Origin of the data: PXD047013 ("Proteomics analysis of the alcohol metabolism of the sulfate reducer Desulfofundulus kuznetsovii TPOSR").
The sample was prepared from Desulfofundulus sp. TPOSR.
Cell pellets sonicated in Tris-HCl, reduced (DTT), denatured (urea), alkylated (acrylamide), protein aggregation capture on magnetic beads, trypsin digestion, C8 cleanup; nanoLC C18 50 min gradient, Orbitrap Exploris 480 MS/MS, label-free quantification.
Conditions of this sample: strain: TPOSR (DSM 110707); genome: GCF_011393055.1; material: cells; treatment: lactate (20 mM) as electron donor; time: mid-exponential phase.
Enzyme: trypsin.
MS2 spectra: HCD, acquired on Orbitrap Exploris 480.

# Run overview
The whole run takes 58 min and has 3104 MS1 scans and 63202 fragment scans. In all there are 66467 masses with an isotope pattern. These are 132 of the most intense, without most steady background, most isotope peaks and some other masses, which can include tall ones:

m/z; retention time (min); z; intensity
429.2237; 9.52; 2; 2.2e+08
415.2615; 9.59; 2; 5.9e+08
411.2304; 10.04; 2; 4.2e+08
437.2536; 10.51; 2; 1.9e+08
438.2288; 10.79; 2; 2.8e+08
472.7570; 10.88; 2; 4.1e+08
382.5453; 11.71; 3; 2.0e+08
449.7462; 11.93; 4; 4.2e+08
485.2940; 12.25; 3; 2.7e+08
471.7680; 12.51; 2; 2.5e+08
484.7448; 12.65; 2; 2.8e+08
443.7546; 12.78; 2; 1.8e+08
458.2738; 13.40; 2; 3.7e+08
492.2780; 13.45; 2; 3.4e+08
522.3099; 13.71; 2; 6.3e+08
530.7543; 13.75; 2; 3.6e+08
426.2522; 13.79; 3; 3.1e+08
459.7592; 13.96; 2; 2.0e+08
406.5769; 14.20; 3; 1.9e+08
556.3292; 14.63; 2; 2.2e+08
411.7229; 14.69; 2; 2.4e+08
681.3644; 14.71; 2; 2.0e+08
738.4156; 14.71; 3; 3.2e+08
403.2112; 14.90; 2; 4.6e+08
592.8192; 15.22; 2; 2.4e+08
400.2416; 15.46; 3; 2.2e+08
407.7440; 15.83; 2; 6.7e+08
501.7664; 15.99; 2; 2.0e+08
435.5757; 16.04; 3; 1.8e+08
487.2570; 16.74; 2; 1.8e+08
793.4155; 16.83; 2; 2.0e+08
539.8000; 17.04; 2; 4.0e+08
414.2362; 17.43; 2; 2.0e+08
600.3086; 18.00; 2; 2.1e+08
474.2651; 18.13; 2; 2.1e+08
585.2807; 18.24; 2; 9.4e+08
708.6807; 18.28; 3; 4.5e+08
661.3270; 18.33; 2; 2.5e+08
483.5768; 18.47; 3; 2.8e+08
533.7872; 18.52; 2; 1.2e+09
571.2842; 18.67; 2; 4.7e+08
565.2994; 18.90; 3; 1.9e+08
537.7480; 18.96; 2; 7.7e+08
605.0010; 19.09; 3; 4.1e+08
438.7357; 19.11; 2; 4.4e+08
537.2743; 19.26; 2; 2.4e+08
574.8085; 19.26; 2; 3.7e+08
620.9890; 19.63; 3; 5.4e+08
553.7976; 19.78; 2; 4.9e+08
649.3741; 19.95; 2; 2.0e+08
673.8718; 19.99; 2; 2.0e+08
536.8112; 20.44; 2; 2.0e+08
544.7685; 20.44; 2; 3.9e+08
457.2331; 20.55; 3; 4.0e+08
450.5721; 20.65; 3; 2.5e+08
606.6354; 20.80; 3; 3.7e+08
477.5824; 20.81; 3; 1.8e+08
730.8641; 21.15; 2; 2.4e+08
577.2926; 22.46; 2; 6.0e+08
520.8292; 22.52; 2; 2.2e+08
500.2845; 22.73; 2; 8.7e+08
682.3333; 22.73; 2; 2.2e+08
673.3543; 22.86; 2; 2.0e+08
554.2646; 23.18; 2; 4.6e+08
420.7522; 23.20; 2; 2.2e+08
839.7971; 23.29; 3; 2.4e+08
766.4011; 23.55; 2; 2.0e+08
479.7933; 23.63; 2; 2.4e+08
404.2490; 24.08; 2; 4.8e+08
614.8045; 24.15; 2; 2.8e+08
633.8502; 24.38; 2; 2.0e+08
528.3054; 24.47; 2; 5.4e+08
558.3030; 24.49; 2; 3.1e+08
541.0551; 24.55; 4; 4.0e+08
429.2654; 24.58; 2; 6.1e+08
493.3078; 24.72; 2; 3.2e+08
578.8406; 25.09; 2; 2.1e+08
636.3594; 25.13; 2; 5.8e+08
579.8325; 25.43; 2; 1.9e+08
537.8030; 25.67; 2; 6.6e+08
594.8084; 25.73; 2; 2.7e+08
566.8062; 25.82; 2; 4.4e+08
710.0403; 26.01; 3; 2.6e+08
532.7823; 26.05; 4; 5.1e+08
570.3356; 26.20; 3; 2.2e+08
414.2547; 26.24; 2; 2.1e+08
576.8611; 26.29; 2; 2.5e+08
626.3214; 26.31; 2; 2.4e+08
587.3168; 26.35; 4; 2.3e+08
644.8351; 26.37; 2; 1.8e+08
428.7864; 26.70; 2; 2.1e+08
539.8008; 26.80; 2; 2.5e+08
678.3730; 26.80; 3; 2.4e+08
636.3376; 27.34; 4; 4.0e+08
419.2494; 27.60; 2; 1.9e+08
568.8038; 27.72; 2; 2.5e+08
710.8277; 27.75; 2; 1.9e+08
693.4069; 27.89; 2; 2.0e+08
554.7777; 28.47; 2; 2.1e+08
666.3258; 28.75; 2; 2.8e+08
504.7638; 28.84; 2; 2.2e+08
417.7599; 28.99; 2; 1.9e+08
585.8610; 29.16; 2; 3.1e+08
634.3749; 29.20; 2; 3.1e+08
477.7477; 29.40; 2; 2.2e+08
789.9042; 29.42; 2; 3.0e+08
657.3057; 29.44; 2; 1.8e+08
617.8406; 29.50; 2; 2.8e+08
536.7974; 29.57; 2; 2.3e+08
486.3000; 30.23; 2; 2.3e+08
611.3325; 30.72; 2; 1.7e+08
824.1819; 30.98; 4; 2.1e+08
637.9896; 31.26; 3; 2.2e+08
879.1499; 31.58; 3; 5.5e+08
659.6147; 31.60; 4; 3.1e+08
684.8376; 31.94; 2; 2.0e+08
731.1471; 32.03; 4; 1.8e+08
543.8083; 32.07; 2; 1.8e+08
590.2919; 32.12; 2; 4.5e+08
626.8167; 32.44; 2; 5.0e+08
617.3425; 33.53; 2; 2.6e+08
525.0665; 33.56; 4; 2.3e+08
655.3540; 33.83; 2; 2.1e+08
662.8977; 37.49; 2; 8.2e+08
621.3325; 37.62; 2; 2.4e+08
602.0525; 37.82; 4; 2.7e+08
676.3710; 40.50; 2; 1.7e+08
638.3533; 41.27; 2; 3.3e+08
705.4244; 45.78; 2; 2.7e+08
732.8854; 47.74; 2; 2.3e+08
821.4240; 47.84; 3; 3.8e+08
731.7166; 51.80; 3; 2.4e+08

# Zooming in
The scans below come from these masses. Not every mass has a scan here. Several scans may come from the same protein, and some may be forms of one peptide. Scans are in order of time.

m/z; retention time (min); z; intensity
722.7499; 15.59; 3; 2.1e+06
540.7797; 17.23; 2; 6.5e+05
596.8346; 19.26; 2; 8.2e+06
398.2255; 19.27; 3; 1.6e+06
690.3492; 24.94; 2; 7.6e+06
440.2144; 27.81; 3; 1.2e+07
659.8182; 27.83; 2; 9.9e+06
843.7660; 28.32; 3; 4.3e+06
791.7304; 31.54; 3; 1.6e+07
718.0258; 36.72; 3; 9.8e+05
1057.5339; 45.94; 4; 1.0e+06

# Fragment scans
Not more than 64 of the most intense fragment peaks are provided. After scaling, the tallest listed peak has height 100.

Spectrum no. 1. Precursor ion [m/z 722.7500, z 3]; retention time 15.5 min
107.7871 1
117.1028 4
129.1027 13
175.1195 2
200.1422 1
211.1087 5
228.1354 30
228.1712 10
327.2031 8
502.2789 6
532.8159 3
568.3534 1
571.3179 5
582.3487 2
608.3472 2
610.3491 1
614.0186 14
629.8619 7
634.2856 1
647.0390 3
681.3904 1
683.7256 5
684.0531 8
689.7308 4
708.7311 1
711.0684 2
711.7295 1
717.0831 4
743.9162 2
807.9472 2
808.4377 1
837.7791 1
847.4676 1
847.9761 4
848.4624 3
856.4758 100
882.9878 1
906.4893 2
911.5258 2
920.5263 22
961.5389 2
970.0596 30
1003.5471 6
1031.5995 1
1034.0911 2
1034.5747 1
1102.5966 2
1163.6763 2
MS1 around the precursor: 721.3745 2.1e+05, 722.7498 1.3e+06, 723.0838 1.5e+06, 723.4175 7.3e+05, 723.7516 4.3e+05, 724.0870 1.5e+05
Annotated peaks: 175.1195 y1 +R; 1163.6763 y11; 582.3487 y11++; 847.9761 y15++; 970.0596 y17++ +PF; 647.0390 y17+++; 228.1354 b2 +QV; 856.4758 b7; 1003.5471 b8 +F; 502.2789 b8++; 961.5389 y17-NH3++; 211.1087 b2-NH3; 610.3491 b5-H2O; 200.1422 a2
Likeliest peptide: QVPFREVFIHGLVLDALGR (highly likely)

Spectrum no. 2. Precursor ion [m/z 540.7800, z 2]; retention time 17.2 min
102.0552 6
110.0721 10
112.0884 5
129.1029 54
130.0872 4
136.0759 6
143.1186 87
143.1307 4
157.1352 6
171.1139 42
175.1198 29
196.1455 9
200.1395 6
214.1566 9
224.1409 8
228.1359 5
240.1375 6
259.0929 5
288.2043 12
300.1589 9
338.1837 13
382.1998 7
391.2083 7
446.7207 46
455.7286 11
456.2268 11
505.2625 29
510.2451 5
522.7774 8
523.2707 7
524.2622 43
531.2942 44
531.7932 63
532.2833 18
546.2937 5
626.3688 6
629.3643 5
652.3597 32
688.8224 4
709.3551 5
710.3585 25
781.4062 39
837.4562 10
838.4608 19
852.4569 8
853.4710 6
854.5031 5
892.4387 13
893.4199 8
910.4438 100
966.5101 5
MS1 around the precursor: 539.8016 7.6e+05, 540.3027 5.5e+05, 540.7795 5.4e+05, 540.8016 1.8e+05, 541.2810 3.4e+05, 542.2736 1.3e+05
Annotated peaks: 175.1198 y1 +R; 338.1837 y2 +Y; 524.2622 y3 +W; 652.3597 y4 +K; 781.4062 y5 +E; 391.2083 y5++; 910.4438 y6 +E; 455.7286 y6++; 505.2625 y7++ +V; 171.1139 b2 +AV; 300.1589 b3 +E; 382.1998 y5-H2O++; 892.4387 y6-H2O; 893.4199 y6-NH3; 446.7207 y6-H2O++; 143.1186 a2; 259.0929 EE internal; 102.0552 imm(E); 112.0884 imm(R-NH3); 136.0759 imm(Y); 456.2268 y6++ iso1
Likeliest peptide: AVEEKWYR (almost certain)

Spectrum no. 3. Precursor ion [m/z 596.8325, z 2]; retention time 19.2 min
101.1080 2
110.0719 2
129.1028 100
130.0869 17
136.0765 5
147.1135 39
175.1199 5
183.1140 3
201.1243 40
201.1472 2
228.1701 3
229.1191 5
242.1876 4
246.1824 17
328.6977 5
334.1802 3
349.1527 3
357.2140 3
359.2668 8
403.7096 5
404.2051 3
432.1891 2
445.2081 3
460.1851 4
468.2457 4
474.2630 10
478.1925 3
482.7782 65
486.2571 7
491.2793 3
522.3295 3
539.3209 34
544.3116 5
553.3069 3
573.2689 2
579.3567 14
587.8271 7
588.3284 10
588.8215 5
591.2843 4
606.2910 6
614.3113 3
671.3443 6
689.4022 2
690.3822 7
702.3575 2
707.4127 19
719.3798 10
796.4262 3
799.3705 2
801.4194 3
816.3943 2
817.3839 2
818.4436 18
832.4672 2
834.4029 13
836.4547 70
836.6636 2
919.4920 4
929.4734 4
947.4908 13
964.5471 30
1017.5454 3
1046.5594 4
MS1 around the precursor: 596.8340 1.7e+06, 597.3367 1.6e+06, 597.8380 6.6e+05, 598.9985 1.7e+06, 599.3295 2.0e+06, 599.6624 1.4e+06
Annotated peaks: 147.1135 y1 +K; 246.1824 y2 +V; 359.2668 y3 +L; 522.3295 y4 +Y; 579.3567 y5 +G; 707.4127 y6 +Q; 836.4547 y7 +E; 964.5471 y8 +K; 482.7782 y8++; 539.3209 y9++ +L; 229.1191 b2 +DL; 357.2140 b3 +K; 486.2571 b4 +E; 614.3113 b5 +Q; 671.3443 b6 +G; 834.4029 b7 +Y; 947.4908 b8 +L; 1046.5594 b9 +V; 129.1028 y1-H2O; 130.0869 y1-NH3; 228.1701 y2-H2O; 690.3822 y6-NH3; 818.4436 y7-H2O; 474.2630 y8-NH3++; 468.2457 b4-H2O; 816.3943 b7-H2O; 817.3839 b7-NH3; 929.4734 b8-H2O; 201.1243 a2; 919.4920 a8; 587.8271 prec-H2O++; 588.3284 prec-NH3++; 242.1876 LK internal; 334.1802 GYL internal; 349.1527 QGY internal; 478.1925 EQGY internal; 101.1080 imm(K); 136.0765 imm(Y)
Likeliest peptide: DLKEQGYLVK (almost certain)

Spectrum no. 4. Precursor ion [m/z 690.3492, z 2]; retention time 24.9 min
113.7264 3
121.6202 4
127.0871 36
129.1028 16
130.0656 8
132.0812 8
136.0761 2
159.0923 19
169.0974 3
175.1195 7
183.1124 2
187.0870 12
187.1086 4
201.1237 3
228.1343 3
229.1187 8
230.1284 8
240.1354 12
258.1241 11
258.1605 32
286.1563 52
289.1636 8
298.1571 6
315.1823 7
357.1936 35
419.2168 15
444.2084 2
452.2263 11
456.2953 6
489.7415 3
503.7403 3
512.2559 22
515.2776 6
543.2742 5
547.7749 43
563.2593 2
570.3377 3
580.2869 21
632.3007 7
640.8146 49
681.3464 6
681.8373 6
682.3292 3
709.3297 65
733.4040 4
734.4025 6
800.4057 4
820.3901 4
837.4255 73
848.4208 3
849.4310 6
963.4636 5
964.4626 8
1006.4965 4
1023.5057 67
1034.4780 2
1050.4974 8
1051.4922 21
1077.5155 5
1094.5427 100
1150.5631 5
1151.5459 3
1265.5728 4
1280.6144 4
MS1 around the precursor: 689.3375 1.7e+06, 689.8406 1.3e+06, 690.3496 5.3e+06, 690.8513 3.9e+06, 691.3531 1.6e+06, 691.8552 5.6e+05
Annotated peaks: 175.1195 y1 +R; 289.1636 y3 +GG; 452.2263 y4 +Y; 580.2869 y5 +Q; 709.3297 y6 +E; 837.4255 y7 +K; 419.2168 y7++; 1023.5057 y8 +W; 512.2559 y8++; 1094.5427 y9 +A; 547.7749 y9++; 1280.6144 y10 +W; 640.8146 y10++; 286.1563 b2 +VW; 357.1936 b3 +A; 543.2742 b4 +W; 800.4057 b6 +KE; 563.2593 y5-NH3; 503.7403 y8-NH3++; 1077.5155 y9-NH3; 632.3007 y10-NH3++; 258.1605 a2; 515.2776 a4; 681.3464 prec-H2O++; 681.8373 prec-NH3++; 230.1284 WA-CO internal; 258.1241 WA internal; 315.1823 WK internal; 444.2084 WAW internal; 136.0761 imm(Y); 159.0923 imm(W)
Likeliest peptide: VWAWKEQYGGR (almost certain)
Likely also present: LDVSDDYNPAIR (2+, m/z 689.34): 229.1187 b2; 456.2953 y4; 570.3377 y5; 733.4040 y6; 963.4636 y8

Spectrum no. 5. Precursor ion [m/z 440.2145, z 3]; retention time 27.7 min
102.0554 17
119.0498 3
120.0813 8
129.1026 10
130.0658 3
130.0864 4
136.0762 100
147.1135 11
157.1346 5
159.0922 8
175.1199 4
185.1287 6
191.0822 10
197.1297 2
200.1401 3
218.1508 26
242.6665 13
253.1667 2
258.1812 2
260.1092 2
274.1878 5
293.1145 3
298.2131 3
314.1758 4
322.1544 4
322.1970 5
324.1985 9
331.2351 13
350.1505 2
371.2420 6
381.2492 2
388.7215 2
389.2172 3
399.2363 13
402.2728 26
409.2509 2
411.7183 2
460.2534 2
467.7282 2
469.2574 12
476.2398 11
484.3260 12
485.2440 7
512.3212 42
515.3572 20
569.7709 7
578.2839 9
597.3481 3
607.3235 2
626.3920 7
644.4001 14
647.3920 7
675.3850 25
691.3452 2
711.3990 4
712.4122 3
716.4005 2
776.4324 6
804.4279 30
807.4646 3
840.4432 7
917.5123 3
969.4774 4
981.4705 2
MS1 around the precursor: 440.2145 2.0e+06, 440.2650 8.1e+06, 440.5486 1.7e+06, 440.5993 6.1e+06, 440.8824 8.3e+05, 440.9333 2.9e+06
Annotated peaks: 175.1199 y1 +R; 469.2574 y3 +FF; 597.3481 y4 +K; 711.3990 y5 +N; 840.4432 y6 +E; 969.4774 y7 +E; 485.2440 y7++; 578.2839 y8++ +W; 350.1505 b2 +YW; 411.7183 y6-H2O++; 476.2398 y7-H2O++; 569.7709 y8-NH3++; 322.1544 a2; 102.0554 imm(E); 120.0813 imm(F); 136.0762 imm(Y); 159.0922 imm(W)
Likeliest peptide: YWEENKFFR (almost certain)
Likely also present: IREIYELAIAK (3+, m/z 440.26): 147.1135 y1; 218.1508 y2; 331.2351 y3; 399.2363 b3; 402.2728 y4; 512.3212 b4; 515.3572 y5; 644.4001 y6; 675.3850 b5; 804.4279 b6; 807.4646 y7; 917.5123 b7

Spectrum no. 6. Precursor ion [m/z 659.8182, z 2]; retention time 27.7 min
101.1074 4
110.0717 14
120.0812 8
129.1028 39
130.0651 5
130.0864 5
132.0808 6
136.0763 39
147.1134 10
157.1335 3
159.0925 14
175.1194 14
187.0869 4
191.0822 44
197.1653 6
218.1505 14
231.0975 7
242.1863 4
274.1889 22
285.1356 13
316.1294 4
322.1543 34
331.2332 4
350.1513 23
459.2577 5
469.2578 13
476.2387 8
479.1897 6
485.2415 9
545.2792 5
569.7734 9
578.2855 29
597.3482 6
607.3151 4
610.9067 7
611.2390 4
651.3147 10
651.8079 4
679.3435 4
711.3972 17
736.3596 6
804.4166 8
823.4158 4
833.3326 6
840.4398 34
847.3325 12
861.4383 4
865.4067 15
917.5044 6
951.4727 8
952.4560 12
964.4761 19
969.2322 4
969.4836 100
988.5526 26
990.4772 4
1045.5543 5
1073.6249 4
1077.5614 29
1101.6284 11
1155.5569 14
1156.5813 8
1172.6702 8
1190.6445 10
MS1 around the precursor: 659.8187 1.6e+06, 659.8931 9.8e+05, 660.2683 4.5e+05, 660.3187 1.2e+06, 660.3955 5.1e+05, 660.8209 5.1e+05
Same neutral mass as scan 5, at another charge and at about the same time. The peaks in common include scan 5's y1, y3, y4, y5, y6, y7, y7++ and y8++.
Annotated peaks: 175.1194 y1 +R; 469.2578 y3 +FF; 597.3482 y4 +K; 711.3972 y5 +N; 840.4398 y6 +E; 969.4836 y7 +E; 485.2415 y7++; 1155.5569 y8 +W; 578.2855 y8++; 350.1513 b2 +YW; 479.1897 b3 +E; 823.4158 y6-NH3; 951.4727 y7-H2O; 952.4560 y7-NH3; 476.2387 y7-H2O++; 569.7734 y8-NH3++; 322.1543 a2; 316.1294 WE internal; 101.1074 imm(K); 120.0812 imm(F); 136.0763 imm(Y); 159.0925 imm(W)
Likeliest peptide: YWEENKFFR (almost certain)
Likely also present: IREIYELAIAK (2+, m/z 659.89): 147.1134 y1; 218.1505 y2; 331.2332 y3; 988.5526 b8; 1101.6284 b9; 1172.6702 b10

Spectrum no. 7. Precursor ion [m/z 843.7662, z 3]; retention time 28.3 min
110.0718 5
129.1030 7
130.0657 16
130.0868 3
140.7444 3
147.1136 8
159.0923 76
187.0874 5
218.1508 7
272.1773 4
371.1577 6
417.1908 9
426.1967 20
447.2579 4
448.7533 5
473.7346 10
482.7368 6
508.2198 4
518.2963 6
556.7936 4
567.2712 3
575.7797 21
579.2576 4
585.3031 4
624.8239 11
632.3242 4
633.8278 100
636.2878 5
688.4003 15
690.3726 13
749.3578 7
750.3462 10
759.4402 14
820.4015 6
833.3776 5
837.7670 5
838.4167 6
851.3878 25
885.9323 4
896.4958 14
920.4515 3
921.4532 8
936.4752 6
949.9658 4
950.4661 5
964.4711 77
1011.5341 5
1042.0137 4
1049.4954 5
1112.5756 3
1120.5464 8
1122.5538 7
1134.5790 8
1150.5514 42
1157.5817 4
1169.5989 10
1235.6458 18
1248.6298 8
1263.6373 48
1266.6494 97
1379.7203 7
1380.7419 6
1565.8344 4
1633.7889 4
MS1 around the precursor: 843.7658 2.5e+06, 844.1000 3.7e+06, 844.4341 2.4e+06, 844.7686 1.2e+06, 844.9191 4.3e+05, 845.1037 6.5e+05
Annotated peaks: 147.1136 y1 +K; 218.1508 y2 +A; 447.2579 y4 +TQ; 518.2963 y5 +A; 688.4003 y7 +GI; 759.4402 y8 +A; 896.4958 y9 +H; 448.7533 y9++; 1011.5341 y10 +D; 1112.5756 y11 +T; 556.7936 y11++; 1169.5989 y12 +G; 585.3031 y12++; 1266.6494 y13 +P; 633.8278 y13++; 1379.7203 y14 +L; 690.3726 y14++; 636.2878 b5; 750.3462 b6 +N; 851.3878 b7 +T; 426.1967 b7++; 964.4711 b8 +L; 482.7368 b8++; 1150.5514 b9 +W; 575.7797 b9++; 1263.6373 b10 +L; 632.3242 b10++; 1633.7889 b14; 885.9323 b15++ +H; 921.4532 b16++ +A; 949.9658 b17++ +G; 1042.0137 b19++ +IA; 129.1030 y1-H2O; 130.0868 y1-NH3; 1248.6298 y13-H2O; 624.8239 y13-H2O++; 833.3776 b7-H2O; 417.1908 b7-H2O++; 473.7346 b8-H2O++; 567.2712 b9-NH3++; 936.4752 a8; 1122.5538 a9; 1235.6458 a10; 837.7670 prec-H2O+++; 371.1577 PGTD internal; 508.2198 PGTDH internal; 579.2576 PGTDHA internal; 110.0718 imm(H); 159.0923 imm(W); 950.4661 b17++ iso1
Likeliest peptide: RMQGYNTLWLPGTDHAGIATQAK (almost certain)

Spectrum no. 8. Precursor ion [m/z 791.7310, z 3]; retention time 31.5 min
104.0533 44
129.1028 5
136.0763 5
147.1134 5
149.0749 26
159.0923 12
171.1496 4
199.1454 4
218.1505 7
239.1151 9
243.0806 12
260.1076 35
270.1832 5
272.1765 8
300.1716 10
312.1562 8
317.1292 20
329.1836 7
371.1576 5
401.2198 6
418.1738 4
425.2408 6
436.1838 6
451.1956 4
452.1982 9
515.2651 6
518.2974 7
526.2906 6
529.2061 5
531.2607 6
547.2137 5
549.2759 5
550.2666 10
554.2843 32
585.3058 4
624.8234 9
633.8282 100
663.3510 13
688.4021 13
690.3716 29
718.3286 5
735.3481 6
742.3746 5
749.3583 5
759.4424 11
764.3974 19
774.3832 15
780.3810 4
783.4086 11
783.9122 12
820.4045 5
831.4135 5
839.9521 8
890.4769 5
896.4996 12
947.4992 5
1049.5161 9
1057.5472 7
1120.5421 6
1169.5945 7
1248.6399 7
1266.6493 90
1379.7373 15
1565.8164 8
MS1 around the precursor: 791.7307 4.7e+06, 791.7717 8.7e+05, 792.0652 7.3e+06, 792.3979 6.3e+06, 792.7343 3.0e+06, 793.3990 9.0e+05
Against scan 7, the neutral mass is about 156.11 Da lighter. Recurring here: that scan's y8, y9, y12, y12++, y13, y13++, y14 and y14++.
Annotated peaks: 147.1134 y1 +K; 218.1505 y2 +A; 518.2974 y5 +ATQ; 688.4021 y7 +GI; 759.4424 y8 +A; 896.4996 y9 +H; 1169.5945 y12 +GTD; 585.3058 y12++; 1266.6493 y13 +P; 633.8282 y13++; 1379.7373 y14 +L; 690.3716 y14++; 1565.8164 y15 +W; 783.4086 y15++; 839.9521 y16++ +L; 890.4769 y17++ +T; 947.4992 y18++ +N; 1057.5472 y20++ +GY; 260.1076 b2 +MQ; 317.1292 b3 +G; 129.1028 y1-H2O; 329.1836 y3-NH3; 1248.6399 y13-H2O; 624.8234 y13-H2O++; 243.0806 b2-NH3; 272.1765 LW-CO internal; 300.1716 LW internal; 371.1576 PGTD internal; 401.2198 TLW internal; 436.1838 GYNT internal; 515.2651 NTLW internal; 104.0533 imm(M); 136.0763 imm(Y); 159.0923 imm(W); 783.9122 y15++ iso1
Likeliest peptide: MQGYNTLWLPGTDHAGIATQAK (almost certain)

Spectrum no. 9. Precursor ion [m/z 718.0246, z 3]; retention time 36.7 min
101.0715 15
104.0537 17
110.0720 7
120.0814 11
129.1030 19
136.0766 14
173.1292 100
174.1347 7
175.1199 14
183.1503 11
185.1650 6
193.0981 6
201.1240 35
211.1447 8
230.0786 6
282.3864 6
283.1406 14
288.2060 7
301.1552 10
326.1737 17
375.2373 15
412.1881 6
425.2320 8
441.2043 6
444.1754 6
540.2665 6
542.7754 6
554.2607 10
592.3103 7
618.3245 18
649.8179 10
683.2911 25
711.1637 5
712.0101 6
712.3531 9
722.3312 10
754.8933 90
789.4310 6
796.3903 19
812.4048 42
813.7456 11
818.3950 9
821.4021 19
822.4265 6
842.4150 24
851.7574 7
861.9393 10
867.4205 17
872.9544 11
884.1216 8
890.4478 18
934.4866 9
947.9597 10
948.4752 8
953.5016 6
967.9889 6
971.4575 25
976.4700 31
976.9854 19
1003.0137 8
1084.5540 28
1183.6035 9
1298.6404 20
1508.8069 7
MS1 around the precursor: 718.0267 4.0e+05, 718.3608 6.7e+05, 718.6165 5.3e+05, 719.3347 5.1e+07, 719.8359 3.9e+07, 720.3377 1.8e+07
Annotated peaks: 175.1199 y1 +R; 288.2060 y2 +L; 375.2373 y3 +S; 618.3245 y6 +GAD; 842.4150 y8 +SH; 971.4575 y9 +E; 1084.5540 y10 +I; 542.7754 y10++; 1183.6035 y11 +V; 592.3103 y11++; 1298.6404 y12 +D; 649.8179 y12++; 754.8933 y14++ +PI; 812.4048 y15++ +D; 861.9393 y16++ +V; 890.4478 y17++ +G; 947.9597 y18++ +N[Deamidated]; 976.4700 y19++ +G; 201.1240 b2 +SL; 796.3903 b16++; 301.1552 y6-NH3++; 412.1881 b5-H2O; 173.1292 a2; 712.3531 prec-NH3+++; 183.1503 PI-CO internal; 211.1447 PI internal; 230.0786 GN[Deamidated]G internal; 326.1737 DPI internal; 110.0720 imm(H); 174.1347 a2 iso1
Likeliest peptide: SLGN[Deamidated]GVDPIDVIESHGADSLR (almost certain)

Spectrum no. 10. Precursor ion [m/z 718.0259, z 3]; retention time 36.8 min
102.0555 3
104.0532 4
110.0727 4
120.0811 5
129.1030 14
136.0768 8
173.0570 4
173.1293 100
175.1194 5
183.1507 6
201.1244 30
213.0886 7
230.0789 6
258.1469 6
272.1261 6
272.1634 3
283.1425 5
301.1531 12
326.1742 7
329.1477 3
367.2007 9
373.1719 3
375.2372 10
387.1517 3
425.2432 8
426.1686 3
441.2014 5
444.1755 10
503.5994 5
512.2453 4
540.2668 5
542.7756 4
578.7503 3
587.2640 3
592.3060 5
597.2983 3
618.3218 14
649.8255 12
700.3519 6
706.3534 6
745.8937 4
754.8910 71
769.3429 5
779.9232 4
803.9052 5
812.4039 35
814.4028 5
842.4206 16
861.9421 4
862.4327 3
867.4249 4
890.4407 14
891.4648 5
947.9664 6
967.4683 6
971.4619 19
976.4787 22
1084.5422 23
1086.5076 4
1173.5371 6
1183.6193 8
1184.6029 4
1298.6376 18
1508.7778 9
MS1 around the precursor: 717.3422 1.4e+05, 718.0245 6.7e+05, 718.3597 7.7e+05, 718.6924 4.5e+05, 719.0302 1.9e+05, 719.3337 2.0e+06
The same precursor as scan 9 and at about the same time. Shared peaks include scan 9's y12, y12++, y14++, y15++, y16++, y17++, y18++ and y19++.
Annotated peaks: 175.1194 y1 +R; 375.2372 y3 +SL; 618.3218 y6 +GAD; 842.4206 y8 +SH; 971.4619 y9 +E; 1084.5422 y10 +I; 542.7756 y10++; 1183.6193 y11 +V; 592.3060 y11++; 1298.6376 y12 +D; 649.8255 y12++; 1508.7778 y14 +PI; 754.8910 y14++; 812.4039 y15++ +D; 861.9421 y16++ +V; 890.4407 y17++ +G; 947.9664 y18++ +N[Deamidated]; 976.4787 y19++ +G; 201.1244 b2 +SL; 258.1469 b3 +G; 373.1719 b4 +N[Deamidated]; 301.1531 y6-NH3++; 745.8937 y14-H2O++; 803.9052 y15-NH3++; 967.4683 y19-H2O++; 512.2453 b6-NH3; 173.1293 a2; 173.0570 GN[Deamidated] internal; 213.0886 DP internal; 230.0789 GN[Deamidated]G internal; 272.1261 N[Deamidated]GV internal; 326.1742 DPI internal; 329.1477 GN[Deamidated]GV internal; 387.1517 N[Deamidated]GVD internal; 425.2432 VDPI internal; 441.2014 DPID internal; 102.0555 imm(E); 110.0727 imm(H)
Likeliest peptide: SLGN[Deamidated]GVDPIDVIESHGADSLR (almost certain)

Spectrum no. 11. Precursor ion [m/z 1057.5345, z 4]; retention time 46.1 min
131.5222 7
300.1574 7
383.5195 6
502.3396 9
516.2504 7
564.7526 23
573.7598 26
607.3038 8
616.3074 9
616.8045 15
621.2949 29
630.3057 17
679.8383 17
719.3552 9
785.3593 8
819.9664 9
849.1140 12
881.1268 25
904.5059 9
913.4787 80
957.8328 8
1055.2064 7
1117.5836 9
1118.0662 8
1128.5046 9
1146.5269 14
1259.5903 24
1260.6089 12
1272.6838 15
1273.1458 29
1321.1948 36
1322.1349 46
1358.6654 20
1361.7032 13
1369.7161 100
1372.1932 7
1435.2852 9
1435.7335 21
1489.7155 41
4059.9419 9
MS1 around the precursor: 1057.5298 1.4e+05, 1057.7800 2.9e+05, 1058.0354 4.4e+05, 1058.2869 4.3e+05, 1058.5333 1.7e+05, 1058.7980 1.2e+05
Annotated peaks: 502.3396 y4; 1117.5836 y20++; 1321.1948 y24++; 881.1268 y24+++; 1369.7161 y25++ +P; 913.4787 y25+++; 300.1574 b3 +AEV; 1146.5269 b10; 573.7598 b10++; 1259.5903 b11 +I; 630.3057 b11++; 1358.6654 b12 +V; 679.8383 b12++; 1489.7155 b13 +M; 1128.5046 b10-H2O; 564.7526 b10-H2O++; 621.2949 b11-H2O++; 785.3593 b14-NH3++; 1322.1349 b24-H2O++
Likeliest peptide: AEVDDREPFSIVMPPPNVTGQLHMGHALDNTLQDILTR (about even)

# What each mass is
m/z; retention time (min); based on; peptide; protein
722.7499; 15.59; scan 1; QVPFREVFIHGLVLDALGR; a variant or close relative of valS
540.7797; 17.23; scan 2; AVEEKWYR; valS
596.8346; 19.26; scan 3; DLKEQGYLVK; a variant or close relative of valS
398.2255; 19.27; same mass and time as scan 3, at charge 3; DLKEQGYLVK; a variant or close relative of valS
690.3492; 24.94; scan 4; VWAWKEQYGGR; valS
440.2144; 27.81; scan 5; YWEENKFFR; valS
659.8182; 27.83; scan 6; YWEENKFFR; valS
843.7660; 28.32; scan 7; RMQGYNTLWLPGTDHAGIATQAK; valS
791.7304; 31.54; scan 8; MQGYNTLWLPGTDHAGIATQAK; valS
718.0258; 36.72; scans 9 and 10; SLGN[Deamidated]GVDPIDVIESHGADSLR; valS
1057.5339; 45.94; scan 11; AEVDDREPFSIVMPPPNVTGQLHMGHALDNTLQDILTR (uncertain); valS, if the peptide is right

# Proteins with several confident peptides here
- Scans 1, 2, 3, 4, 5, 6, 7, 8, 9 and 10: 8 peptides of Valine--tRNA ligase (valS, A0A1M6FKP0, Desulfofundulus thermosubterraneus) or of its close relatives. Scan 11 may belong here too.